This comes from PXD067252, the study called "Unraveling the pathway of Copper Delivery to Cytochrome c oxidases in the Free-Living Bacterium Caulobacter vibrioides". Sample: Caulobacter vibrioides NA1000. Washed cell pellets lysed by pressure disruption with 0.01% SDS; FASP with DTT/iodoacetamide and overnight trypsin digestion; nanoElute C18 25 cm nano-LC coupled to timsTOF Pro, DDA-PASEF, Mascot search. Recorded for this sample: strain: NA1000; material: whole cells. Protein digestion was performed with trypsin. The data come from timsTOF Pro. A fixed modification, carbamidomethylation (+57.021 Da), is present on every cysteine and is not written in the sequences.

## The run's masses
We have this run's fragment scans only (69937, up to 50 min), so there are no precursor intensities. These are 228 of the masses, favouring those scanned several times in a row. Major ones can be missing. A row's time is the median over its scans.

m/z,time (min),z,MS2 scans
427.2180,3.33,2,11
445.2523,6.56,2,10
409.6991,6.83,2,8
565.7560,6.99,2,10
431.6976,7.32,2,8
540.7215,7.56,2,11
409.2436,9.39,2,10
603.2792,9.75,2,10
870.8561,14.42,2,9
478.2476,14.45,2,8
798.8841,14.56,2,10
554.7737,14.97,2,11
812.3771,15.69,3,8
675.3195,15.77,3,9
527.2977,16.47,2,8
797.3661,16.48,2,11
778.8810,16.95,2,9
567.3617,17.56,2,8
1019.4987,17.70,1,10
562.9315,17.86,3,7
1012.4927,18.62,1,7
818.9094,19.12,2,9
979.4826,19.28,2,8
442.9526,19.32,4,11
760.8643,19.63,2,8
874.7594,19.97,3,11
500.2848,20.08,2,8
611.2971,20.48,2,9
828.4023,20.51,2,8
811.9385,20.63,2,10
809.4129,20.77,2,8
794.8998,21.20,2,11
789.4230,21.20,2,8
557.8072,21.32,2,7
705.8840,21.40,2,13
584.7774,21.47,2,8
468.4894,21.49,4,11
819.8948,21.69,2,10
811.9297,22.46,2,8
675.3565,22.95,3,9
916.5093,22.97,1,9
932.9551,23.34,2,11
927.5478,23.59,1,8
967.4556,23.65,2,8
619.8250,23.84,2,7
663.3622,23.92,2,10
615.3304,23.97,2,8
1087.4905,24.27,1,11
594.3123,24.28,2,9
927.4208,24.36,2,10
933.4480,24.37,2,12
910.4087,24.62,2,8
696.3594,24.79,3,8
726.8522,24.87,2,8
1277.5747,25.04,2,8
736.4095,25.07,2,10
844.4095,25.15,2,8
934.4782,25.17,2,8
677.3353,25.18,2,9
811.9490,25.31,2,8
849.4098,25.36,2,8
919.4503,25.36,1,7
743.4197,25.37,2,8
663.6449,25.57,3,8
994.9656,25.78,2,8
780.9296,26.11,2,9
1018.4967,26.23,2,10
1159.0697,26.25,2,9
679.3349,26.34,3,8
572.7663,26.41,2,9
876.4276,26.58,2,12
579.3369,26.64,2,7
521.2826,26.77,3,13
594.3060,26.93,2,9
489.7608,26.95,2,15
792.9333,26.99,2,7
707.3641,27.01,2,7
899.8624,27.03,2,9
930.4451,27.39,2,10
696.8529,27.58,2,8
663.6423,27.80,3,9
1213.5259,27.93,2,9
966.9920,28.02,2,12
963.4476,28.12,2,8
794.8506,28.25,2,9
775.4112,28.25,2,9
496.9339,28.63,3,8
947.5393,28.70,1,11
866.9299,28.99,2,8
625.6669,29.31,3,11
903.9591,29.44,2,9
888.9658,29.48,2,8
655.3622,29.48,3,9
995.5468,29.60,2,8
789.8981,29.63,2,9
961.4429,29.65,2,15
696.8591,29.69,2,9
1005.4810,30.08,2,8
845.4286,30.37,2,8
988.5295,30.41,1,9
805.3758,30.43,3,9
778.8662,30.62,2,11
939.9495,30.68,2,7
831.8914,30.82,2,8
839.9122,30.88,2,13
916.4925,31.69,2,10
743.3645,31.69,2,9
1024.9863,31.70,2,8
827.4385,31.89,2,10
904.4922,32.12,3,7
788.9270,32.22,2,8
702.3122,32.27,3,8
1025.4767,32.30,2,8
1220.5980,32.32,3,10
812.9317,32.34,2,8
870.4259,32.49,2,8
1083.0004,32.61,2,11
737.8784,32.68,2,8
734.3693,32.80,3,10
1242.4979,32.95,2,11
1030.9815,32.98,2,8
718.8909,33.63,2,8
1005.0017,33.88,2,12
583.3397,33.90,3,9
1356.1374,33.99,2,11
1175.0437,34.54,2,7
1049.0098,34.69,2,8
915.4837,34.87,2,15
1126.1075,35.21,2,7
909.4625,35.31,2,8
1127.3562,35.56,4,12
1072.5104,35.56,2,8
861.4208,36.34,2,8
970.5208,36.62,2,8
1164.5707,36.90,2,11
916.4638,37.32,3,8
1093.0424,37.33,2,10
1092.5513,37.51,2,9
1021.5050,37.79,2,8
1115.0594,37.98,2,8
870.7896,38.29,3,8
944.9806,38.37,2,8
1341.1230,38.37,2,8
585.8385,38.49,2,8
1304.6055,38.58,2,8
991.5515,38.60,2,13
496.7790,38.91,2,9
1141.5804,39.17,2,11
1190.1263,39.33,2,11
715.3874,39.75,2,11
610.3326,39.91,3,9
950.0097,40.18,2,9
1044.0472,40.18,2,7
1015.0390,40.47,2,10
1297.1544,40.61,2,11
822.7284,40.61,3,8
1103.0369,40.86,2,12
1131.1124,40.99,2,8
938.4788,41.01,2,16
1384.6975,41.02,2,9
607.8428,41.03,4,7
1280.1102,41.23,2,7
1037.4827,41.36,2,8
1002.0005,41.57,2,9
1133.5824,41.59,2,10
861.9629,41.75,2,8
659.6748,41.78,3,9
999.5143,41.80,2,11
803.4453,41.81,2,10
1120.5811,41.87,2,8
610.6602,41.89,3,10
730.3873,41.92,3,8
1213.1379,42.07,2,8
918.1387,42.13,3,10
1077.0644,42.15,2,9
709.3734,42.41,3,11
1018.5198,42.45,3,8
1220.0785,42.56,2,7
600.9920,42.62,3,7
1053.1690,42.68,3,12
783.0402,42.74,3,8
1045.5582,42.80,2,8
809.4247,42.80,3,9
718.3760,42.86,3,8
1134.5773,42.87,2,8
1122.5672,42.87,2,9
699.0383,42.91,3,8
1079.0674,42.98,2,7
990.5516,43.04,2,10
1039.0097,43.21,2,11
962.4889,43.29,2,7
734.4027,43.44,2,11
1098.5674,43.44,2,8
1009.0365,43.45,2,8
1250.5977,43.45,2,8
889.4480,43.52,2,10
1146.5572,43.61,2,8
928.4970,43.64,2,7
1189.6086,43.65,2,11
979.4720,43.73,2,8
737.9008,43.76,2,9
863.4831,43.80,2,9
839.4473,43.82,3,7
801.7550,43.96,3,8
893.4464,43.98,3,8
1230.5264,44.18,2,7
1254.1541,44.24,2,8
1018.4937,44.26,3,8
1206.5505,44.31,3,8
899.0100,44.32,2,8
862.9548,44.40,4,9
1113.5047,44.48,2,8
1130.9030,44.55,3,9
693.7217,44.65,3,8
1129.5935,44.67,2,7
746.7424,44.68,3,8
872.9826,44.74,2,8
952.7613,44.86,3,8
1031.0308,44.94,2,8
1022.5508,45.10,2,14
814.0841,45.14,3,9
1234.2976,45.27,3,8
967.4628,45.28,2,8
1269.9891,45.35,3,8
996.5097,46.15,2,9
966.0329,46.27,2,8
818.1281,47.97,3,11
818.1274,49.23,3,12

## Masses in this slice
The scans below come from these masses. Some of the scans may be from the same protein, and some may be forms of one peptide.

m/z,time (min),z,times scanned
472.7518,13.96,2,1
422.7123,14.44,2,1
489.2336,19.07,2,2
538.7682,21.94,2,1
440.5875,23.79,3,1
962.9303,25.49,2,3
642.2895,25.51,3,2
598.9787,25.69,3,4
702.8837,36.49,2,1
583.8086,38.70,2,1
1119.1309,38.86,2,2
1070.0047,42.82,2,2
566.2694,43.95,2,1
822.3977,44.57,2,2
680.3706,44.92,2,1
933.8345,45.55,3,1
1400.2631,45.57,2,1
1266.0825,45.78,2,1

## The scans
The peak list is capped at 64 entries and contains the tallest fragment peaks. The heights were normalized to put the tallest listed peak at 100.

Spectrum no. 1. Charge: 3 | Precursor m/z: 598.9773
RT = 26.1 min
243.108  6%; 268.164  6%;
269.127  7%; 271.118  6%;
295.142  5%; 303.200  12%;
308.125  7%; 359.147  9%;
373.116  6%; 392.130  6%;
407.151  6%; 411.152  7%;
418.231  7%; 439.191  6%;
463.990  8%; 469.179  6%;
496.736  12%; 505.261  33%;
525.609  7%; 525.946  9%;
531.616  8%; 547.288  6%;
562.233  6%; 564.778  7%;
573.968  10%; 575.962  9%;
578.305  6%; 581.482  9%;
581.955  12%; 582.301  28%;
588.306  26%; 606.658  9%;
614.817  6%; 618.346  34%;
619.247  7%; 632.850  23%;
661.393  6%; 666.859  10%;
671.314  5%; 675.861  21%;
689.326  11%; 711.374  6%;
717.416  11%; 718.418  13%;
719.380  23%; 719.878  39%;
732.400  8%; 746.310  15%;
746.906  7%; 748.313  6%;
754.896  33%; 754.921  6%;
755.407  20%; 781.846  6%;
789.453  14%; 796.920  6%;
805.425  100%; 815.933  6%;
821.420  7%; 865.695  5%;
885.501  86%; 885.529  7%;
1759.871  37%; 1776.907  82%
Top candidate: none found

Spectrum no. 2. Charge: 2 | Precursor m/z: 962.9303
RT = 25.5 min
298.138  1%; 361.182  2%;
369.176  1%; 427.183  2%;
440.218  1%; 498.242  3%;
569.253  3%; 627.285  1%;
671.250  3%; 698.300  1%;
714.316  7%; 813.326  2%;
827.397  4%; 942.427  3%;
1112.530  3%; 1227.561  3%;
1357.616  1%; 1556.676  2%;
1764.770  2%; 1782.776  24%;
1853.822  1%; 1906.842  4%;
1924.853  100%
Top candidate: AAPEAEEDGLDISEHGER
ID confidence: 99%
Source protein: Ammonium transporter (CCNA_01399, A0A0H3C797)
Annotation:
298.138  1% int APE; 361.182  2% y(3);
369.176  1% b(4); 427.183  2% int PEAE;
440.218  1% b(5); 498.242  3% y(4);
569.253  3% b(6); 627.285  1% y(5);
671.250  3% int PEAEED; 698.300  1% b(7);
714.316  7% y(6); 813.326  2% b(8);
827.397  4% y(7); 942.427  3% y(8);
1112.530  3% y(10); 1227.561  3% y(11);
1357.616  1% ?; 1556.676  2% y(14);
1764.770  2% y(16)-H2O; 1782.776  24% y(16);
1853.822  1% y(17); 1906.842  4% ?;
1924.853  100% precursor

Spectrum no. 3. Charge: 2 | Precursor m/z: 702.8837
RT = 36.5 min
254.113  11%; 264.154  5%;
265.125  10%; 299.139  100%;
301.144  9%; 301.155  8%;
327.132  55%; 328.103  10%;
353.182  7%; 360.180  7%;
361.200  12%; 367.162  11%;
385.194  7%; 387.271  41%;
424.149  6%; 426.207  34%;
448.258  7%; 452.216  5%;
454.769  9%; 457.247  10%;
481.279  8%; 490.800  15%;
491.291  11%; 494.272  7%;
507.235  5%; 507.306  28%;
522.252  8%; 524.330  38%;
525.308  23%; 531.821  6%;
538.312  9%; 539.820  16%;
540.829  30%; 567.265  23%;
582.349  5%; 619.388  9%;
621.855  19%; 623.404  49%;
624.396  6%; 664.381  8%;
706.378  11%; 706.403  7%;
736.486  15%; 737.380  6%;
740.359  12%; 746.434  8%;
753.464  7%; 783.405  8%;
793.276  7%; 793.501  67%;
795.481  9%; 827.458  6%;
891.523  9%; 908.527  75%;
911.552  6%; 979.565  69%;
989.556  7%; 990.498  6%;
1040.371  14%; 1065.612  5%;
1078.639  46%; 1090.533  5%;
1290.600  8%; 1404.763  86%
Top candidate: YYVADGLVHIVR
ID confidence: 99%
Source protein: Toxin RelE2 (relE2, Q9A5D7)
Annotation:
254.113  11% ?; 264.154  5% ?;
265.125  10% ?; 299.139  100% a(2);
301.144  9% ?; 301.155  8% ?;
327.132  55% b(2); 328.103  10% ?;
353.182  7% ?; 360.180  7% ?;
361.200  12% ?; 367.162  11% ?;
385.194  7% ?; 387.271  41% y(3);
424.149  6% ?; 426.207  34% b(3);
448.258  7% ?; 452.216  5% ?;
454.769  9% y(8)²⁺; 457.247  10% ?;
481.279  8% y(9)-H2O²⁺; 490.800  15% ?;
491.291  11% ?; 494.272  7% ?;
507.235  5% ?; 507.306  28% y(4)-NH3;
522.252  8% ?; 524.330  38% y(4);
525.308  23% ?; 531.821  6% ?;
538.312  9% ?; 539.820  16% y(10)²⁺;
540.829  30% ?; 567.265  23% ?;
582.349  5% ?; 619.388  9% ?;
621.855  19% ?; 623.404  49% y(5);
624.396  6% ?; 664.381  8% ?;
706.378  11% ?; 706.403  7% ?;
736.486  15% y(6); 737.380  6% ?;
740.359  12% ?; 746.434  8% ?;
753.464  7% ?; 783.405  8% ?;
793.276  7% ?; 793.501  67% y(7);
795.481  9% ?; 827.458  6% ?;
891.523  9% ?; 908.527  75% y(8);
911.552  6% ?; 979.565  69% y(9);
989.556  7% ?; 990.498  6% ?;
1040.371  14% ?; 1065.612  5% ?;
1078.639  46% y(10); 1090.533  5% ?;
1290.600  8% ?; 1404.763  86% precursor

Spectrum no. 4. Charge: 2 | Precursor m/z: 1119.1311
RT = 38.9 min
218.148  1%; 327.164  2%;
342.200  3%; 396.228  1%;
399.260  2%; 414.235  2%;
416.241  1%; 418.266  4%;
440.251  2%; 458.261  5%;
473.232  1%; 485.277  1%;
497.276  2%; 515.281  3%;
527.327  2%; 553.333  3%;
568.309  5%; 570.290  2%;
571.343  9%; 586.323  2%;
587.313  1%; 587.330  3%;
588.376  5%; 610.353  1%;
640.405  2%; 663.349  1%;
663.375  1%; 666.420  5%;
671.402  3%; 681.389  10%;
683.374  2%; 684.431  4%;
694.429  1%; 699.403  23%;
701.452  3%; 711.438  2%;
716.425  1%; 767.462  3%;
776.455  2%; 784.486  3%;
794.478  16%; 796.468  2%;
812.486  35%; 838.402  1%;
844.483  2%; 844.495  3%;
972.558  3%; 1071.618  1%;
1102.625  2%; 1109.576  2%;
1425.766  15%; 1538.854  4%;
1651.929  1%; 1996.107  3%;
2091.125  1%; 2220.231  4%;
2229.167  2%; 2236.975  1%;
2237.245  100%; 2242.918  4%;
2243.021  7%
Top candidate: LQTATALLPQEVQQQGLTVAK
ID confidence: 99%
Source protein: Efflux pump membrane transporter (acrB2, A0A0H3C4R5)
Annotation:
218.148  1% y(2); 327.164  2% ?;
342.200  3% ?; 396.228  1% b(4)-H2O;
399.260  2% int TALL; 414.235  2% b(4);
416.241  1% ?; 418.266  4% y(4);
440.251  2% ?; 458.261  5% ?;
473.232  1% ?; 485.277  1% ?;
497.276  2% b(5)-H2O; 515.281  3% b(5);
527.327  2% ?; 553.333  3% ?;
568.309  5% b(6)-H2O; 570.290  2% ?;
571.343  9% y(6)-NH3; 586.323  2% b(6);
587.313  1% ?; 587.330  3% ?;
588.376  5% y(6); 610.353  1% ?;
640.405  2% ?; 663.349  1% ?;
663.375  1% ?; 666.420  5% ?;
671.402  3% ?; 681.389  10% b(7)-H2O;
683.374  2% ?; 684.431  4% ?;
694.429  1% ?; 699.403  23% b(7);
701.452  3% ?; 711.438  2% ?;
716.425  1% y(7); 767.462  3% ?;
776.455  2% ?; 784.486  3% ?;
794.478  16% b(8)-H2O; 796.468  2% ?;
812.486  35% b(8); 838.402  1% ?;
844.483  2% y(8); 844.495  3% ?;
972.558  3% y(9); 1071.618  1% y(10);
1102.625  2% ?; 1109.576  2% ?;
1425.766  15% y(13); 1538.854  4% y(14);
1651.929  1% y(15); 1996.107  3% y(19);
2091.125  1% b(20); 2220.231  4% ?;
2229.167  2% ?; 2236.975  1% ?;
2237.245  100% precursor; 2242.918  4% ?;
2243.021  7% ?

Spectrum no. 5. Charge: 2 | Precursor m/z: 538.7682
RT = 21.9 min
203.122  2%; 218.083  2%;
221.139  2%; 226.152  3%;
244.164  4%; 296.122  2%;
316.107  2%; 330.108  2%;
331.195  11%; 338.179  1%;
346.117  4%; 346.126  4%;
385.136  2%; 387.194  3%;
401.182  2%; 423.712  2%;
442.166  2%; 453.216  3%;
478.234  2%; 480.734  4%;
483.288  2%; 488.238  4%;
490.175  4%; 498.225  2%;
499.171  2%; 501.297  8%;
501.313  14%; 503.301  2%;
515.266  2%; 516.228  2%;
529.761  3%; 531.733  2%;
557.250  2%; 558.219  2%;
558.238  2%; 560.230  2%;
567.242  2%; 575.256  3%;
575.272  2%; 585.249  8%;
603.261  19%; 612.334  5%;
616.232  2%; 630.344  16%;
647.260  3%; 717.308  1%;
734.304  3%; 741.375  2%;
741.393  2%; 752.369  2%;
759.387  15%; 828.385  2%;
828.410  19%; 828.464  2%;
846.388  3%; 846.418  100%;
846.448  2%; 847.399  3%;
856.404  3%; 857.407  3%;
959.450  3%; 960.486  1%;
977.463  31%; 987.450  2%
Top candidate: VMSEEGLSPK
ID confidence: 99%
Source protein: Efflux pump membrane transporter (acrB2, A0A0H3C4R5)
Annotation:
203.122  2% a(2); 218.083  2% ?;
221.139  2% ?; 226.152  3% y(2)-H2O;
244.164  4% y(2); 296.122  2% ?;
316.107  2% ?; 330.108  2% ?;
331.195  11% y(3); 338.179  1% ?;
346.117  4% ?; 346.126  4% ?;
385.136  2% ?; 387.194  3% ?;
401.182  2% ?; 423.712  2% y(8)²⁺;
442.166  2% ?; 453.216  3% ?;
478.234  2% ?; 480.734  4% ?;
483.288  2% y(5)-H2O; 488.238  4% ?;
490.175  4% ?; 498.225  2% ?;
499.171  2% ?; 501.297  8% y(5);
501.313  14% ?; 503.301  2% ?;
515.266  2% ?; 516.228  2% ?;
529.761  3% precursor-H2O²⁺; 531.733  2% ?;
557.250  2% ?; 558.219  2% b(5)-H2O;
558.238  2% ?; 560.230  2% ?;
567.242  2% ?; 575.256  3% ?;
575.272  2% ?; 585.249  8% ?;
603.261  19% ?; 612.334  5% y(6)-H2O;
616.232  2% ?; 630.344  16% y(6);
647.260  3% ?; 717.308  1% ?;
734.304  3% ?; 741.375  2% y(7)-H2O;
741.393  2% ?; 752.369  2% ?;
759.387  15% y(7); 828.385  2% ?;
828.410  19% y(8)-H2O; 828.464  2% ?;
846.388  3% ?; 846.418  100% y(8);
846.448  2% ?; 847.399  3% ?;
856.404  3% ?; 857.407  3% ?;
959.450  3% y(9)-H2O; 960.486  1% ?;
977.463  31% y(9); 987.450  2% ?

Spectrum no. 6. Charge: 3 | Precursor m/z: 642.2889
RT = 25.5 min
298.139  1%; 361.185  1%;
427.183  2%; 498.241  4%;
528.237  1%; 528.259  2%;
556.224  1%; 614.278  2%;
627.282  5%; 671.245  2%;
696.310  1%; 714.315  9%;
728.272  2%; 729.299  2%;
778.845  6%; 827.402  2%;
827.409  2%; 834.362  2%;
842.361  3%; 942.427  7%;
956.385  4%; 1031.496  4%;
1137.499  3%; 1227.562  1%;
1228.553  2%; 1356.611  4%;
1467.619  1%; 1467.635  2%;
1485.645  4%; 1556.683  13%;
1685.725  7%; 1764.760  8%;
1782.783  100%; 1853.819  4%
Same neutral mass as scan 2, at another charge and at about the same time. The peaks in common include scan 2's y(5), y(6), y(7), y(8), y(11), y(14), y(16) and y(17).
Top candidate: AAPEAEEDGLDISEHGER
ID confidence: 99%
Source protein: Ammonium transporter (CCNA_01399, A0A0H3C797)
Annotation:
298.139  1% int APE; 361.185  1% y(3);
427.183  2% int PEAE; 498.241  4% y(4);
528.237  1% ?; 528.259  2% y(9)²⁺;
556.224  1% int PEAEE; 614.278  2% y(11)²⁺;
627.282  5% y(5); 671.245  2% ?;
696.310  1% y(6)-H2O; 714.315  9% y(6);
728.272  2% ?; 729.299  2% ?;
778.845  6% y(14)²⁺; 827.402  2% y(7);
827.409  2% ?; 834.362  2% y(15)-H2O²⁺;
842.361  3% ?; 942.427  7% y(8);
956.385  4% ?; 1031.496  4% ?;
1137.499  3% ?; 1227.562  1% y(11);
1228.553  2% ?; 1356.611  4% y(12);
1467.619  1% ?; 1467.635  2% y(13)-H2O;
1485.645  4% y(13); 1556.683  13% y(14);
1685.725  7% y(15); 1764.760  8% y(16)-H2O;
1782.783  100% y(16); 1853.819  4% y(17)

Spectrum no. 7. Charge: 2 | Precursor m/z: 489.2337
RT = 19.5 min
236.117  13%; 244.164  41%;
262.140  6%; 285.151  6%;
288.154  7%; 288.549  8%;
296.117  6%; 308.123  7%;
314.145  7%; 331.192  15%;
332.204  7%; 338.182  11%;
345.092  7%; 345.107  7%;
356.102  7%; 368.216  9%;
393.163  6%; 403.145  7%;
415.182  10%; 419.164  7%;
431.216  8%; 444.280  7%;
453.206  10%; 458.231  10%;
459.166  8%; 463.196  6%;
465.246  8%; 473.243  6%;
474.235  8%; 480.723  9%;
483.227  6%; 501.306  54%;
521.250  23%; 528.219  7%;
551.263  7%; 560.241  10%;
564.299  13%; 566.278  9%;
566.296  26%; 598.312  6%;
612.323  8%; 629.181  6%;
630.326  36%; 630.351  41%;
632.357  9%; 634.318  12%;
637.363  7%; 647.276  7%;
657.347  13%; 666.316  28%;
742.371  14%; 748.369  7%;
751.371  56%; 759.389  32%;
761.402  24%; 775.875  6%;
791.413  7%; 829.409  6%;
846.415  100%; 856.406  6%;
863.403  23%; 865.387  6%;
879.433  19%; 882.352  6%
Compared with scan 5, this peptide measures about 99.07 Da lighter. Recurring here: that scan's y(2), y(3), y(5), y(6), y(7) and y(8).
Top candidate: MSEEGLSPK
ID confidence: 99%
Source protein: Efflux pump membrane transporter (acrB2, A0A0H3C4R5)
Annotation:
236.117  13% ?; 244.164  41% y(2);
262.140  6% ?; 285.151  6% ?;
288.154  7% ?; 288.549  8% ?;
296.117  6% ?; 308.123  7% ?;
314.145  7% ?; 331.192  15% y(3);
332.204  7% ?; 338.182  11% ?;
345.092  7% ?; 345.107  7% ?;
356.102  7% ?; 368.216  9% ?;
393.163  6% ?; 403.145  7% int SEEG;
415.182  10% ?; 419.164  7% ?;
431.216  8% ?; 444.280  7% y(4);
453.206  10% ?; 458.231  10% ?;
459.166  8% ?; 463.196  6% ?;
465.246  8% ?; 473.243  6% ?;
474.235  8% ?; 480.723  9% precursor-NH3²⁺;
483.227  6% ?; 501.306  54% y(5);
521.250  23% ?; 528.219  7% ?;
551.263  7% ?; 560.241  10% ?;
564.299  13% ?; 566.278  9% ?;
566.296  26% ?; 598.312  6% ?;
612.323  8% ?; 629.181  6% ?;
630.326  36% ?; 630.351  41% y(6);
632.357  9% ?; 634.318  12% ?;
637.363  7% ?; 647.276  7% b(6);
657.347  13% ?; 666.316  28% ?;
742.371  14% y(7)-NH3; 748.369  7% ?;
751.371  56% ?; 759.389  32% y(7);
761.402  24% ?; 775.875  6% ?;
791.413  7% ?; 829.409  6% y(8)-NH3;
846.415  100% y(8); 856.406  6% ?;
863.403  23% ?; 865.387  6% ?;
879.433  19% ?; 882.352  6% ?

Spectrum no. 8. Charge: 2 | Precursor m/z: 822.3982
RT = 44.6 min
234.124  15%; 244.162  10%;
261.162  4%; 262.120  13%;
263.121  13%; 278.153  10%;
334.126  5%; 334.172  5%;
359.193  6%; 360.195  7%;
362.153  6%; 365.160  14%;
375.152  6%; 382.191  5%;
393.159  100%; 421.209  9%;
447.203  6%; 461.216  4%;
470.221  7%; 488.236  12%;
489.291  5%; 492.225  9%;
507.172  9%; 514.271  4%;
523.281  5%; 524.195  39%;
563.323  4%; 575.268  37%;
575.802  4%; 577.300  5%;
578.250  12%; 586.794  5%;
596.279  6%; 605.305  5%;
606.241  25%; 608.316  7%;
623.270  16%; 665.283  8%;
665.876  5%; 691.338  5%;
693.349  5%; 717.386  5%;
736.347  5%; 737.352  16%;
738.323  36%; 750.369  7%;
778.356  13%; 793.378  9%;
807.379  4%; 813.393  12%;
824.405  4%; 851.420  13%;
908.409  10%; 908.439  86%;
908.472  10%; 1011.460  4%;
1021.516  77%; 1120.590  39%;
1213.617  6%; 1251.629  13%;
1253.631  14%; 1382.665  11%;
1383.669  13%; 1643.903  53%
Top candidate: NFMMVIGLYSEDPK
ID confidence: 99%
Source protein: Efflux pump membrane transporter (acrB2, A0A0H3C4R5)
Annotation:
234.124  15% a(2); 244.162  10% y(2);
261.162  4% ?; 262.120  13% b(2);
263.121  13% ?; 278.153  10% ?;
334.126  5% ?; 334.172  5% ?;
359.193  6% y(3); 360.195  7% ?;
362.153  6% ?; 365.160  14% a(3);
375.152  6% b(3)-H2O; 382.191  5% ?;
393.159  100% b(3); 421.209  9% int GLYS;
447.203  6% ?; 461.216  4% ?;
470.221  7% y(4)-H2O; 488.236  12% y(4);
489.291  5% ?; 492.225  9% ?;
507.172  9% b(4)-NH3; 514.271  4% ?;
523.281  5% ?; 524.195  39% b(4);
563.323  4% ?; 575.268  37% y(5);
575.802  4% ?; 577.300  5% ?;
578.250  12% ?; 586.794  5% ?;
596.279  6% ?; 605.305  5% ?;
606.241  25% b(5)-NH3; 608.316  7% ?;
623.270  16% b(5); 665.283  8% ?;
665.876  5% ?; 691.338  5% ?;
693.349  5% ?; 717.386  5% ?;
736.347  5% b(6); 737.352  16% ?;
738.323  36% y(6); 750.369  7% ?;
778.356  13% ?; 793.378  9% b(7);
807.379  4% ?; 813.393  12% precursor-H2O²⁺;
824.405  4% ?; 851.420  13% y(7);
908.409  10% ?; 908.439  86% y(8);
908.472  10% ?; 1011.460  4% ?;
1021.516  77% y(9); 1120.590  39% y(10);
1213.617  6% ?; 1251.629  13% y(11);
1253.631  14% ?; 1382.665  11% y(12);
1383.669  13% y(12)+i; 1643.903  53% ?

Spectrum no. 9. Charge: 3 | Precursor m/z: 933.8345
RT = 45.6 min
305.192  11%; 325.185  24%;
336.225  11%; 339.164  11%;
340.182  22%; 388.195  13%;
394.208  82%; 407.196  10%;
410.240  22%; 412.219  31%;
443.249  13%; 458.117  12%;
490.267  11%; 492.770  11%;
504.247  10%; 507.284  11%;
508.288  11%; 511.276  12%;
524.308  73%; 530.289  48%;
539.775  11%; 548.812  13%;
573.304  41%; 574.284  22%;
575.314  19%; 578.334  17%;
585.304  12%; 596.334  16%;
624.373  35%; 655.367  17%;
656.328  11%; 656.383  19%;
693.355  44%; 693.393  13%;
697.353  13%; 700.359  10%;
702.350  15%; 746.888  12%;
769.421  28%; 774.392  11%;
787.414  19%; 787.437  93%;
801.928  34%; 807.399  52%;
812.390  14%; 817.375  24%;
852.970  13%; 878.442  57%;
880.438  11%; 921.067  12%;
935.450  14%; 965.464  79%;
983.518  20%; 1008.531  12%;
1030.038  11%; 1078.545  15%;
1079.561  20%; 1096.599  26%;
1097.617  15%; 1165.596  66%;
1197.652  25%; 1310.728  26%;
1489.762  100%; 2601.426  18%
Top candidate: TLPIAQYPEIALPQVSISANYPGASAK
ID confidence: 90%
Source protein: Efflux pump membrane transporter (acrB2, A0A0H3C4R5)
Annotation:
305.192  11% ?; 325.185  24% int PQV;
336.225  11% ?; 339.164  11% ?;
340.182  22% ?; 388.195  13% ?;
394.208  82% ?; 407.196  10% ?;
410.240  22% int PIAQ; 412.219  31% int PQVS;
443.249  13% ?; 458.117  12% ?;
490.267  11% ?; 492.770  11% ?;
504.247  10% ?; 507.284  11% ?;
508.288  11% ?; 511.276  12% ?;
524.308  73% int PEIAL; 530.289  48% y(6);
539.775  11% y(11)²⁺; 548.812  13% ?;
573.304  41% int PIAQY; 574.284  22% y(12)-H2O²⁺;
575.314  19% ?; 578.334  17% ?;
585.304  12% ?; 596.334  16% ?;
624.373  35% b(6); 655.367  17% ?;
656.328  11% ?; 656.383  19% ?;
693.355  44% y(7); 693.393  13% ?;
697.353  13% ?; 700.359  10% ?;
702.350  15% ?; 746.888  12% ?;
769.421  28% b(7)-H2O; 774.392  11% ?;
787.414  19% ?; 787.437  93% b(7);
801.928  34% y(16)²⁺; 807.399  52% y(8);
812.390  14% ?; 817.375  24% ?;
852.970  13% ?; 878.442  57% y(9);
880.438  11% ?; 921.067  12% ?;
935.450  14% ?; 965.464  79% y(10);
983.518  20% ?; 1008.531  12% ?;
1030.038  11% ?; 1078.545  15% y(11);
1079.561  20% y(21)-H2O²⁺; 1096.599  26% ?;
1097.617  15% ?; 1165.596  66% y(12);
1197.652  25% b(11); 1310.728  26% b(12);
1489.762  100% y(15); 2601.426  18% ?

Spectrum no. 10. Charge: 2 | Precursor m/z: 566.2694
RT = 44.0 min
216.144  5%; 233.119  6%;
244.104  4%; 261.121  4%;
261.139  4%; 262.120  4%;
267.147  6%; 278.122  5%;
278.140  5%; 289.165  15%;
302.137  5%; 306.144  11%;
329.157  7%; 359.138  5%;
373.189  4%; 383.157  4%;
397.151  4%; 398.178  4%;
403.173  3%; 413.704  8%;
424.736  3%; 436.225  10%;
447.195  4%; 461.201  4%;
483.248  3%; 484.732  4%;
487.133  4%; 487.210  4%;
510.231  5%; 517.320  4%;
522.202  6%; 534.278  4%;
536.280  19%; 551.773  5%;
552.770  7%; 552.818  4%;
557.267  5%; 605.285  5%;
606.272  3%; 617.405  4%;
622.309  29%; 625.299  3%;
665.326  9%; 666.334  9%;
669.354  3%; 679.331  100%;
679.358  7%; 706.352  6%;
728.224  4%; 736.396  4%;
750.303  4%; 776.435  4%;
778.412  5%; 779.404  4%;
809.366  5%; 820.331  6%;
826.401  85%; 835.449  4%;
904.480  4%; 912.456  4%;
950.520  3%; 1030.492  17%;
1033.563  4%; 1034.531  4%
Top candidate: TGFFGWFNR
ID confidence: 99%
Source protein: Efflux pump membrane transporter (acrB2, A0A0H3C4R5)
Annotation:
216.144  5% ?; 233.119  6% ?;
244.104  4% ?; 261.121  4% ?;
261.139  4% ?; 262.120  4% int FN;
267.147  6% ?; 278.122  5% ?;
278.140  5% ?; 289.165  15% y(2);
302.137  5% ?; 306.144  11% b(3);
329.157  7% ?; 359.138  5% ?;
373.189  4% ?; 383.157  4% ?;
397.151  4% ?; 398.178  4% ?;
403.173  3% ?; 413.704  8% y(6)²⁺;
424.736  3% ?; 436.225  10% y(3);
447.195  4% ?; 461.201  4% ?;
483.248  3% ?; 484.732  4% ?;
487.133  4% ?; 487.210  4% ?;
510.231  5% b(5); 517.320  4% ?;
522.202  6% ?; 534.278  4% ?;
536.280  19% ?; 551.773  5% ?;
552.770  7% ?; 552.818  4% ?;
557.267  5% precursor-H2O²⁺; 605.285  5% y(4)-NH3;
606.272  3% ?; 617.405  4% ?;
622.309  29% y(4); 625.299  3% ?;
665.326  9% ?; 666.334  9% ?;
669.354  3% ?; 679.331  100% y(5);
679.358  7% ?; 706.352  6% ?;
728.224  4% ?; 736.396  4% ?;
750.303  4% ?; 776.435  4% ?;
778.412  5% ?; 779.404  4% ?;
809.366  5% y(6)-NH3; 820.331  6% ?;
826.401  85% y(6); 835.449  4% ?;
904.480  4% ?; 912.456  4% ?;
950.520  3% ?; 1030.492  17% y(8);
1033.563  4% ?; 1034.531  4% ?
Probable second peptide in the scan: YGDNAPMAVIEFVDR (3+, m/z 566.27): y(4) 536.280, y(5) 665.326, y(6) 778.412, b(8) 820.331

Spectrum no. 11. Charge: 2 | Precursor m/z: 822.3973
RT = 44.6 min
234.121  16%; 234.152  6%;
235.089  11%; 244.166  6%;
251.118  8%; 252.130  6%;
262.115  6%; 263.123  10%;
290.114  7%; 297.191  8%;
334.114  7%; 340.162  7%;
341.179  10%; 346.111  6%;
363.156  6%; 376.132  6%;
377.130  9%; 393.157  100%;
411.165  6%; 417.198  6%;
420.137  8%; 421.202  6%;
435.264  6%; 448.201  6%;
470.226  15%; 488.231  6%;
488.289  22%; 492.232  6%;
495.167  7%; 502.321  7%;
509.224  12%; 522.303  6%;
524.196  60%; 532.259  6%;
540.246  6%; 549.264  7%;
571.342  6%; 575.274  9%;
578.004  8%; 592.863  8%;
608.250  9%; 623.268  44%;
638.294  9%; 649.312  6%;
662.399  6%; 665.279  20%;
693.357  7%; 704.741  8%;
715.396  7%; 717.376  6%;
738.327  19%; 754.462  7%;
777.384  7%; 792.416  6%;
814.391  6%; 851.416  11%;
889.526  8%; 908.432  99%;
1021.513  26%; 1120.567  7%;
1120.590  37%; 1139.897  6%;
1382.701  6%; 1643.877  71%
The same precursor as scan 8 and at about the same time. Shared peaks include that scan's y(2), y(4), y(5), y(6), y(7), y(8), y(9) and y(10).
Top candidate: NFMMVIGLYSEDPK
ID confidence: 99%
Source protein: Efflux pump membrane transporter (acrB2, A0A0H3C4R5)
Annotation:
234.121  16% a(2); 234.152  6% ?;
235.089  11% ?; 244.166  6% y(2);
251.118  8% ?; 252.130  6% ?;
262.115  6% b(2); 263.123  10% ?;
290.114  7% ?; 297.191  8% ?;
334.114  7% ?; 340.162  7% ?;
341.179  10% y(3)-H2O; 346.111  6% ?;
363.156  6% ?; 376.132  6% b(3)-NH3;
377.130  9% ?; 393.157  100% b(3);
411.165  6% ?; 417.198  6% y(7)-H2O²⁺;
420.137  8% ?; 421.202  6% ?;
435.264  6% ?; 448.201  6% ?;
470.226  15% y(4)-H2O; 488.231  6% y(4);
488.289  22% ?; 492.232  6% ?;
495.167  7% int YSED; 502.321  7% ?;
509.224  12% int FMMV; 522.303  6% ?;
524.196  60% b(4); 532.259  6% ?;
540.246  6% ?; 549.264  7% ?;
571.342  6% ?; 575.274  9% y(5);
578.004  8% ?; 592.863  8% ?;
608.250  9% ?; 623.268  44% b(5);
638.294  9% ?; 649.312  6% ?;
662.399  6% ?; 665.279  20% ?;
693.357  7% ?; 704.741  8% ?;
715.396  7% ?; 717.376  6% ?;
738.327  19% y(6); 754.462  7% ?;
777.384  7% ?; 792.416  6% ?;
814.391  6% ?; 851.416  11% y(7);
889.526  8% ?; 908.432  99% y(8);
1021.513  26% y(9); 1120.567  7% ?;
1120.590  37% y(10); 1139.897  6% ?;
1382.701  6% ?; 1643.877  71% ?

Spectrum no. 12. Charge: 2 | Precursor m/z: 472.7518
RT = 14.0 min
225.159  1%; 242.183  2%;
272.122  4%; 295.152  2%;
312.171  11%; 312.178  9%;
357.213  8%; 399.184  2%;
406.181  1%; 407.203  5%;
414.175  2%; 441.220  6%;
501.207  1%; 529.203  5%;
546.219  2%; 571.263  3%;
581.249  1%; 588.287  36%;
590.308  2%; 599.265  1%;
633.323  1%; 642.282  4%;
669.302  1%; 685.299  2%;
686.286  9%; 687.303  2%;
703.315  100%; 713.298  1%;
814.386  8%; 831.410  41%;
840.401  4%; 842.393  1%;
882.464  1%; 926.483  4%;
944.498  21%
Top candidate: LKDFEHR
ID confidence: 99%
Source protein: Efflux pump membrane transporter (acrB2, A0A0H3C4R5)
Annotation:
225.159  1% b(2)-NH3; 242.183  2% ?;
272.122  4% ?; 295.152  2% y(2)-NH3;
312.171  11% ?; 312.178  9% y(2);
357.213  8% b(3); 399.184  2% ?;
406.181  1% ?; 407.203  5% y(6)-H2O²⁺;
414.175  2% int FEH; 441.220  6% y(3);
501.207  1% ?; 529.203  5% int DFEH;
546.219  2% ?; 571.263  3% y(4)-NH3;
581.249  1% ?; 588.287  36% y(4);
590.308  2% ?; 599.265  1% ?;
633.323  1% b(5); 642.282  4% ?;
669.302  1% ?; 685.299  2% y(5)-H2O;
686.286  9% y(5)-NH3; 687.303  2% ?;
703.315  100% y(5); 713.298  1% ?;
814.386  8% y(6)-NH3; 831.410  41% y(6);
840.401  4% ?; 842.393  1% ?;
882.464  1% ?; 926.483  4% ?;
944.498  21% precursor

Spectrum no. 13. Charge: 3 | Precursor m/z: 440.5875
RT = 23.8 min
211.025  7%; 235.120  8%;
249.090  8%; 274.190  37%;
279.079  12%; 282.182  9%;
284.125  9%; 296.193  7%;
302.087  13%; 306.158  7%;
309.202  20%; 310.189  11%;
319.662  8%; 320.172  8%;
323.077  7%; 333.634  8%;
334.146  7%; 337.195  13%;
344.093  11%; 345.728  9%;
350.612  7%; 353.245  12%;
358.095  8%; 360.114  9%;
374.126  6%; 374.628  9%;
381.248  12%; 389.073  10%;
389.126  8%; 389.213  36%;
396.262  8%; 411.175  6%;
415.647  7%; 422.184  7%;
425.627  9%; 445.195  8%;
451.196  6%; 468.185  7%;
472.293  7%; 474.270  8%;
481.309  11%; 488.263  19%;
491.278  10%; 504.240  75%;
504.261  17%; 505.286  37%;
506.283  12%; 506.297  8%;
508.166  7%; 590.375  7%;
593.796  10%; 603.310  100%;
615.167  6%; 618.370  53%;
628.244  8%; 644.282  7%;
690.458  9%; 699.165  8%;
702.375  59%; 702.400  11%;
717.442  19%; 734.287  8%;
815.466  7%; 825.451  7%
Top candidate: KAHPALVVDDVR
ID confidence: 99%
Source protein: Glyoxalase family protein (CCNA_03057, A0A0H3CDT9)
Annotation:
211.025  7% ?; 235.120  8% int HP;
249.090  8% ?; 274.190  37% y(2);
279.079  12% ?; 282.182  9% int PAL;
284.125  9% ?; 296.193  7% ?;
302.087  13% ?; 306.158  7% int AHP;
309.202  20% a(3); 310.189  11% ?;
319.662  8% ?; 320.172  8% b(3)-NH3;
323.077  7% ?; 333.634  8% ?;
334.146  7% ?; 337.195  13% b(3);
344.093  11% ?; 345.728  9% ?;
350.612  7% ?; 353.245  12% ?;
358.095  8% ?; 360.114  9% ?;
374.126  6% ?; 374.628  9% ?;
381.248  12% int PALV; 389.073  10% ?;
389.126  8% ?; 389.213  36% y(3);
396.262  8% ?; 411.175  6% ?;
415.647  7% ?; 422.184  7% ?;
425.627  9% ?; 445.195  8% ?;
451.196  6% ?; 468.185  7% ?;
472.293  7% ?; 474.270  8% ?;
481.309  11% ?; 488.263  19% b(5)-NH3;
491.278  10% ?; 504.240  75% y(4);
504.261  17% ?; 505.286  37% b(5);
506.283  12% ?; 506.297  8% ?;
508.166  7% ?; 590.375  7% a(6);
593.796  10% ?; 603.310  100% y(5);
615.167  6% ?; 618.370  53% b(6);
628.244  8% ?; 644.282  7% ?;
690.458  9% ?; 699.165  8% ?;
702.375  59% y(6); 702.400  11% ?;
717.442  19% b(7); 734.287  8% ?;
815.466  7% y(7); 825.451  7% ?

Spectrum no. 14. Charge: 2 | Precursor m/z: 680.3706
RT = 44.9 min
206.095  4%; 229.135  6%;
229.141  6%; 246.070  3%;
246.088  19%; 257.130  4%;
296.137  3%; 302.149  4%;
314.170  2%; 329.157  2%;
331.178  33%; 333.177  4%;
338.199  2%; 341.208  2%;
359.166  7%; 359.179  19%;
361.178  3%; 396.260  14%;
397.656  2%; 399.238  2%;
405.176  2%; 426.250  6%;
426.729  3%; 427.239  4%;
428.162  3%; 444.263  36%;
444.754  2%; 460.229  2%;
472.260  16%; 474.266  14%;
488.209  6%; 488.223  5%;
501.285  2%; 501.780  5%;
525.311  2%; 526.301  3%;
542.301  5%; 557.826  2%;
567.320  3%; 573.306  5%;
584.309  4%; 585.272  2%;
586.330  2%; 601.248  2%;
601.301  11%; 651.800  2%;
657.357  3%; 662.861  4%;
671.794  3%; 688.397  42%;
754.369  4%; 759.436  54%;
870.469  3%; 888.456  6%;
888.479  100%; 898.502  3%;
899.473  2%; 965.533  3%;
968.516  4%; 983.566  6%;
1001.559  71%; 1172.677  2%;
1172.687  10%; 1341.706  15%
Top candidate: GMGLIEATLEAVR
ID confidence: 99%
Source protein: Efflux pump membrane transporter (acrB2, A0A0H3C4R5)
Annotation:
206.095  4% ?; 229.135  6% ?;
229.141  6% ?; 246.070  3% ?;
246.088  19% b(3); 257.130  4% ?;
296.137  3% ?; 302.149  4% ?;
314.170  2% int IEA; 329.157  2% ?;
331.178  33% a(4); 333.177  4% ?;
338.199  2% ?; 341.208  2% ?;
359.166  7% ?; 359.179  19% b(4);
361.178  3% ?; 396.260  14% ?;
397.656  2% ?; 399.238  2% ?;
405.176  2% ?; 426.250  6% ?;
426.729  3% ?; 427.239  4% ?;
428.162  3% ?; 444.263  36% a(5);
444.754  2% ?; 460.229  2% ?;
472.260  16% b(5); 474.266  14% y(4);
488.209  6% ?; 488.223  5% ?;
501.285  2% y(9)²⁺; 501.780  5% ?;
525.311  2% ?; 526.301  3% ?;
542.301  5% ?; 557.826  2% y(10)²⁺;
567.320  3% ?; 573.306  5% a(6);
584.309  4% ?; 585.272  2% ?;
586.330  2% y(11)²⁺; 601.248  2% ?;
601.301  11% b(6); 651.800  2% ?;
657.357  3% ?; 662.861  4% ?;
671.794  3% ?; 688.397  42% y(6);
754.369  4% ?; 759.436  54% y(7);
870.469  3% y(8)-H2O; 888.456  6% ?;
888.479  100% y(8); 898.502  3% ?;
899.473  2% ?; 965.533  3% ?;
968.516  4% ?; 983.566  6% ?;
1001.559  71% y(9); 1172.677  2% ?;
1172.687  10% ?; 1341.706  15% ?

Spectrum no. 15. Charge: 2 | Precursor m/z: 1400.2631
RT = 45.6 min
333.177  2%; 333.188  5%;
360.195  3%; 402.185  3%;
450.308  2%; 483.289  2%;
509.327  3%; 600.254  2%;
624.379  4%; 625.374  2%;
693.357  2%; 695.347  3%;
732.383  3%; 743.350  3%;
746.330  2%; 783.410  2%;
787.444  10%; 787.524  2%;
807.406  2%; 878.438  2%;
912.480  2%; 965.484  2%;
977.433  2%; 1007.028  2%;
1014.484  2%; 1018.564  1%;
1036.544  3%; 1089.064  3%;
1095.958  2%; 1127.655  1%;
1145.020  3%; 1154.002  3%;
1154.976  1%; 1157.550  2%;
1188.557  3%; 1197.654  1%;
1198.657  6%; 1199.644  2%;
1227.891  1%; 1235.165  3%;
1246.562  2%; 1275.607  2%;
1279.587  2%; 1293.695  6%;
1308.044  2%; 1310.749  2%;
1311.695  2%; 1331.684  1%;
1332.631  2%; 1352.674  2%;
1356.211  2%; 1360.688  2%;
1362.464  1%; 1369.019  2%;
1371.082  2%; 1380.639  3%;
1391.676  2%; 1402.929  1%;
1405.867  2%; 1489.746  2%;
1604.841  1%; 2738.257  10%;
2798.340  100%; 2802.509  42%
Same neutral mass as scan 9, at another charge and at about the same time. The peaks in common include that scan's b(7), b(11), b(12), y(7), y(8), y(9), y(10) and y(15).
Top candidate: TLPIAQYPEIALPQVSISANYPGASAK
ID confidence: 90%
Source protein: Efflux pump membrane transporter (acrB2, A0A0H3C4R5)
Annotation:
333.177  2% ?; 333.188  5% ?;
360.195  3% ?; 402.185  3% ?;
450.308  2% ?; 483.289  2% ?;
509.327  3% ?; 600.254  2% ?;
624.379  4% b(6); 625.374  2% ?;
693.357  2% y(7); 695.347  3% ?;
732.383  3% ?; 743.350  3% ?;
746.330  2% ?; 783.410  2% ?;
787.444  10% b(7); 787.524  2% ?;
807.406  2% y(8); 878.438  2% y(9);
912.480  2% ?; 965.484  2% y(10);
977.433  2% ?; 1007.028  2% y(20)²⁺;
1014.484  2% ?; 1018.564  1% ?;
1036.544  3% ?; 1089.064  3% ?;
1095.958  2% ?; 1127.655  1% ?;
1145.020  3% ?; 1154.002  3% ?;
1154.976  1% ?; 1157.550  2% ?;
1188.557  3% ?; 1197.654  1% b(11);
1198.657  6% ?; 1199.644  2% ?;
1227.891  1% ?; 1235.165  3% ?;
1246.562  2% ?; 1275.607  2% ?;
1279.587  2% ?; 1293.695  6% b(12)-NH3;
1308.044  2% ?; 1310.749  2% b(12);
1311.695  2% ?; 1331.684  1% ?;
1332.631  2% ?; 1352.674  2% ?;
1356.211  2% ?; 1360.688  2% ?;
1362.464  1% ?; 1369.019  2% ?;
1371.082  2% ?; 1380.639  3% ?;
1391.676  2% ?; 1402.929  1% ?;
1405.867  2% ?; 1489.746  2% y(15);
1604.841  1% ?; 2738.257  10% ?;
2798.340  100% ?; 2802.509  42% ?

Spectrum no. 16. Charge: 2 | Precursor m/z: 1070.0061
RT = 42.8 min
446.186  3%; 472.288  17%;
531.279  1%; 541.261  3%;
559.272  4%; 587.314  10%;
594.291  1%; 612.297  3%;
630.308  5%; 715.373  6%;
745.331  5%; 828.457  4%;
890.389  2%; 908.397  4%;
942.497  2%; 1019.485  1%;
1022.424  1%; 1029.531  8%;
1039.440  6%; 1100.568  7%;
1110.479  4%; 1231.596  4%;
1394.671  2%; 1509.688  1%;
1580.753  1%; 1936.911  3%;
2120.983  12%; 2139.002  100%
Top candidate: TTGADLADYMASNLQDPLSR
ID confidence: 99%
Source protein: Efflux pump membrane transporter (acrB2, A0A0H3C4R5)
Annotation:
446.186  3% b(5); 472.288  17% y(4);
531.279  1% a(6); 541.261  3% b(6)-H2O;
559.272  4% b(6); 587.314  10% y(5);
594.291  1% ?; 612.297  3% b(7)-H2O;
630.308  5% b(7); 715.373  6% y(6);
745.331  5% b(8); 828.457  4% y(7);
890.389  2% b(9)-H2O; 908.397  4% b(9);
942.497  2% y(8); 1019.485  1% y(19)²⁺;
1022.424  1% ?; 1029.531  8% y(9);
1039.440  6% b(10); 1100.568  7% y(10);
1110.479  4% b(11); 1231.596  4% y(11);
1394.671  2% y(12); 1509.688  1% y(13);
1580.753  1% ?; 1936.911  3% y(18);
2120.983  12% ?; 2139.002  100% precursor

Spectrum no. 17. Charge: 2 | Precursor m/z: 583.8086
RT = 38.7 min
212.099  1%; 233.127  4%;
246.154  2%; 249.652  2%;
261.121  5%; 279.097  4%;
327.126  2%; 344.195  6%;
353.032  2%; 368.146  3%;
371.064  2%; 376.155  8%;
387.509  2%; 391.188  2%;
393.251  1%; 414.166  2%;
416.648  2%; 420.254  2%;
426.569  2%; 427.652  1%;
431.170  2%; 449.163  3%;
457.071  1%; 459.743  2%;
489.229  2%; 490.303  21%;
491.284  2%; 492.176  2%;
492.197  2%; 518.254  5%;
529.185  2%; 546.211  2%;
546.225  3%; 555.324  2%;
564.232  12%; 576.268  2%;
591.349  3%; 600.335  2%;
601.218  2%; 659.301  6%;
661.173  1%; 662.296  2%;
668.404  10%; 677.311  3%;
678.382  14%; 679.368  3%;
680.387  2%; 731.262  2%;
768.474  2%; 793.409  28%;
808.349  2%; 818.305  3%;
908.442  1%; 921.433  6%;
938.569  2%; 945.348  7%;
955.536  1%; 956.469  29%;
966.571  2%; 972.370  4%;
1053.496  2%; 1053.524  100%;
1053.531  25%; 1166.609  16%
Top candidate: IPYDSTPFVK
ID confidence: 99%
Source protein: Efflux pump membrane transporter (acrB2, A0A0H3C4R5)
Annotation:
212.099  1% ?; 233.127  4% int PY-CO;
246.154  2% ?; 249.652  2% ?;
261.121  5% int PY; 279.097  4% int YD;
327.126  2% ?; 344.195  6% int PFV;
353.032  2% ?; 368.146  3% ?;
371.064  2% ?; 376.155  8% ?;
387.509  2% ?; 391.188  2% ?;
393.251  1% y(3); 414.166  2% ?;
416.648  2% ?; 420.254  2% ?;
426.569  2% ?; 427.652  1% ?;
431.170  2% ?; 449.163  3% ?;
457.071  1% ?; 459.743  2% ?;
489.229  2% b(4); 490.303  21% y(4);
491.284  2% ?; 492.176  2% ?;
492.197  2% ?; 518.254  5% y(9)-H2O²⁺;
529.185  2% ?; 546.211  2% ?;
546.225  3% ?; 555.324  2% ?;
564.232  12% int PYDST; 576.268  2% b(5);
591.349  3% y(5); 600.335  2% ?;
601.218  2% ?; 659.301  6% b(6)-H2O;
661.173  1% ?; 662.296  2% ?;
668.404  10% ?; 677.311  3% b(6);
678.382  14% y(6); 679.368  3% ?;
680.387  2% ?; 731.262  2% ?;
768.474  2% ?; 793.409  28% y(7);
808.349  2% ?; 818.305  3% ?;
908.442  1% ?; 921.433  6% b(8);
938.569  2% ?; 945.348  7% ?;
955.536  1% ?; 956.469  29% y(8);
966.571  2% ?; 972.370  4% ?;
1053.496  2% ?; 1053.524  100% y(9);
1053.531  25% ?; 1166.609  16% precursor

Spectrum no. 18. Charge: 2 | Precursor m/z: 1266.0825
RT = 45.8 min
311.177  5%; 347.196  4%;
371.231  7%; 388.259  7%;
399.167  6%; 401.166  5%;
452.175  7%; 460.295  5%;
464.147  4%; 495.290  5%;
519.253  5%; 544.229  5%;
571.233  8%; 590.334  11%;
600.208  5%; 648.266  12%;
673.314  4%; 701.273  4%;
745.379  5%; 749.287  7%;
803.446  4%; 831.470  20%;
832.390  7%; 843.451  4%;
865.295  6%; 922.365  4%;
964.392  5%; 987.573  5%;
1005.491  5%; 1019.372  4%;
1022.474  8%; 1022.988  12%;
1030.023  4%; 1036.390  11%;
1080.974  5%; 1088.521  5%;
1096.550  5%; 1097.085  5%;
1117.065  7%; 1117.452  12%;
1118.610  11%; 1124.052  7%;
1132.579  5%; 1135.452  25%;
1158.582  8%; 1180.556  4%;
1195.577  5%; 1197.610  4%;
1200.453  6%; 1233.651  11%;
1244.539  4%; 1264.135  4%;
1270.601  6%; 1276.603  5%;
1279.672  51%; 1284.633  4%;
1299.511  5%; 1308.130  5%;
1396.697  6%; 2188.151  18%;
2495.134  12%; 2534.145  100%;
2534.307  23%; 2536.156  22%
Top candidate: DGDLSTCDTAVYDMGVQLMAQLK
ID confidence: 99%
Source protein: Ammonium transporter (CCNA_01399, A0A0H3C797)
Annotation:
311.177  5% ?; 347.196  4% ?;
371.231  7% y(3)-NH3; 388.259  7% y(3);
399.167  6% ?; 401.166  5% b(4);
452.175  7% ?; 460.295  5% ?;
464.147  4% int STCD; 495.290  5% ?;
519.253  5% ?; 544.229  5% ?;
571.233  8% b(6)-H2O; 590.334  11% y(5);
600.208  5% ?; 648.266  12% ?;
673.314  4% ?; 701.273  4% ?;
745.379  5% ?; 749.287  7% b(7);
803.446  4% ?; 831.470  20% y(7);
832.390  7% ?; 843.451  4% ?;
865.295  6% ?; 922.365  4% ?;
964.392  5% ?; 987.573  5% y(9);
1005.491  5% ?; 1019.372  4% ?;
1022.474  8% y(18)²⁺; 1022.988  12% ?;
1030.023  4% ?; 1036.390  11% b(10);
1080.974  5% ?; 1088.521  5% ?;
1096.550  5% ?; 1097.085  5% ?;
1117.065  7% ?; 1117.452  12% b(11)-H2O;
1118.610  11% y(10); 1124.052  7% ?;
1132.579  5% ?; 1135.452  25% b(11);
1158.582  8% ?; 1180.556  4% ?;
1195.577  5% ?; 1197.610  4% ?;
1200.453  6% ?; 1233.651  11% y(11);
1244.539  4% ?; 1264.135  4% ?;
1270.601  6% ?; 1276.603  5% ?;
1279.672  51% ?; 1284.633  4% ?;
1299.511  5% ?; 1308.130  5% ?;
1396.697  6% y(12); 2188.151  18% ?;
2495.134  12% ?; 2534.145  100% ?;
2534.307  23% ?; 2536.156  22% ?

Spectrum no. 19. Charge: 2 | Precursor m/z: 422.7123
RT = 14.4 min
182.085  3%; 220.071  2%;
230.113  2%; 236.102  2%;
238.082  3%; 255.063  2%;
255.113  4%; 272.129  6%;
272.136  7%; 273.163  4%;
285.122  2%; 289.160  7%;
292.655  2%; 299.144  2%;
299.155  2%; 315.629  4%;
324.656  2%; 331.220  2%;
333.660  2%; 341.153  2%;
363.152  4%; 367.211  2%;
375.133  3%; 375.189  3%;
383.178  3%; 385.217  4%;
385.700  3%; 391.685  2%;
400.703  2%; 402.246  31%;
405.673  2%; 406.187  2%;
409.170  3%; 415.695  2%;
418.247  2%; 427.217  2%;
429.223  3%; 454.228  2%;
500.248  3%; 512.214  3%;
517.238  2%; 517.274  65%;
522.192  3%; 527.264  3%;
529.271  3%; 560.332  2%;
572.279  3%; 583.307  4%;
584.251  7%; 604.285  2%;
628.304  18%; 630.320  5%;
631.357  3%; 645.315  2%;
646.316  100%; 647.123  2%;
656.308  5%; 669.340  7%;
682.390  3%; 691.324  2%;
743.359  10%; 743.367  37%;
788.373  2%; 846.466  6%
Top candidate: TPEDLNR
ID confidence: 99%
Source protein: Efflux pump membrane transporter (acrB2, A0A0H3C4R5)
Annotation:
182.085  3% ?; 220.071  2% ?;
230.113  2% ?; 236.102  2% ?;
238.082  3% ?; 255.063  2% ?;
255.113  4% ?; 272.129  6% ?;
272.136  7% y(2)-NH3; 273.163  4% ?;
285.122  2% ?; 289.160  7% y(2);
292.655  2% ?; 299.144  2% ?;
299.155  2% ?; 315.629  4% ?;
324.656  2% ?; 331.220  2% ?;
333.660  2% ?; 341.153  2% ?;
363.152  4% ?; 367.211  2% ?;
375.133  3% ?; 375.189  3% ?;
383.178  3% ?; 385.217  4% y(3)-NH3;
385.700  3% ?; 391.685  2% ?;
400.703  2% ?; 402.246  31% y(3);
405.673  2% ?; 406.187  2% ?;
409.170  3% ?; 415.695  2% ?;
418.247  2% ?; 427.217  2% ?;
429.223  3% ?; 454.228  2% ?;
500.248  3% y(4)-NH3; 512.214  3% ?;
517.238  2% ?; 517.274  65% y(4);
522.192  3% ?; 527.264  3% ?;
529.271  3% ?; 560.332  2% ?;
572.279  3% ?; 583.307  4% ?;
584.251  7% ?; 604.285  2% ?;
628.304  18% y(5)-H2O; 630.320  5% ?;
631.357  3% ?; 645.315  2% ?;
646.316  100% y(5); 647.123  2% ?;
656.308  5% ?; 669.340  7% ?;
682.390  3% ?; 691.324  2% ?;
743.359  10% ?; 743.367  37% y(6);
788.373  2% ?; 846.466  6% ?

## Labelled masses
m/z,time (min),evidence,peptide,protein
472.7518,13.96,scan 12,LKDFEHR,acrB2
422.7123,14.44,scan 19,TPEDLNR,acrB2
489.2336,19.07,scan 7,MSEEGLSPK,acrB2
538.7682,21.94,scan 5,VMSEEGLSPK,acrB2
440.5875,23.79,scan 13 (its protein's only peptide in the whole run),KAHPALVVDDVR,Glyoxalase family protein (A0A0H3CDT9) (rests on one peptide)
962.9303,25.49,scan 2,AAPEAEEDGLDISEHGER,Ammonium transporter (A0A0H3C797)
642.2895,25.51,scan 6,AAPEAEEDGLDISEHGER,Ammonium transporter (A0A0H3C797)
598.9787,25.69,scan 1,unassigned,-
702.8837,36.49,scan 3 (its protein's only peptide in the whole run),YYVADGLVHIVR,relE2 (rests on one peptide)
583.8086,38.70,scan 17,IPYDSTPFVK,acrB2
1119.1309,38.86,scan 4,LQTATALLPQEVQQQGLTVAK,acrB2
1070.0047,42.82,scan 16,TTGADLADYMASNLQDPLSR,acrB2
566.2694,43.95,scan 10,TGFFGWFNR,acrB2
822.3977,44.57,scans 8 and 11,NFMMVIGLYSEDPK,acrB2
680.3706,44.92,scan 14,GMGLIEATLEAVR,acrB2
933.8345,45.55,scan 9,TLPIAQYPEIALPQVSISANYPGASAK,acrB2
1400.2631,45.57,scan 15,TLPIAQYPEIALPQVSISANYPGASAK,acrB2
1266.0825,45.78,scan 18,DGDLSTCDTAVYDMGVQLMAQLK,Ammonium transporter (A0A0H3C797)

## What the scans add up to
- Scans 2, 6 and 18: 2 peptides of Ammonium transporter (CCNA_01399, A0A0H3C797). These scans cover residues 439-461 and 489-506 of its 510 residues.
- Scans 4, 5, 7, 8, 9, 10, 11, 12, 14, 15, 16, 17 and 19: 11 peptides of Efflux pump membrane transporter (acrB2, A0A0H3C4R5). These scans cover residues 30-56, 112-132, 136-169, 326-335, 420-429, 510-518, 631-637, 781-787 and 955-967 of its 1051 residues.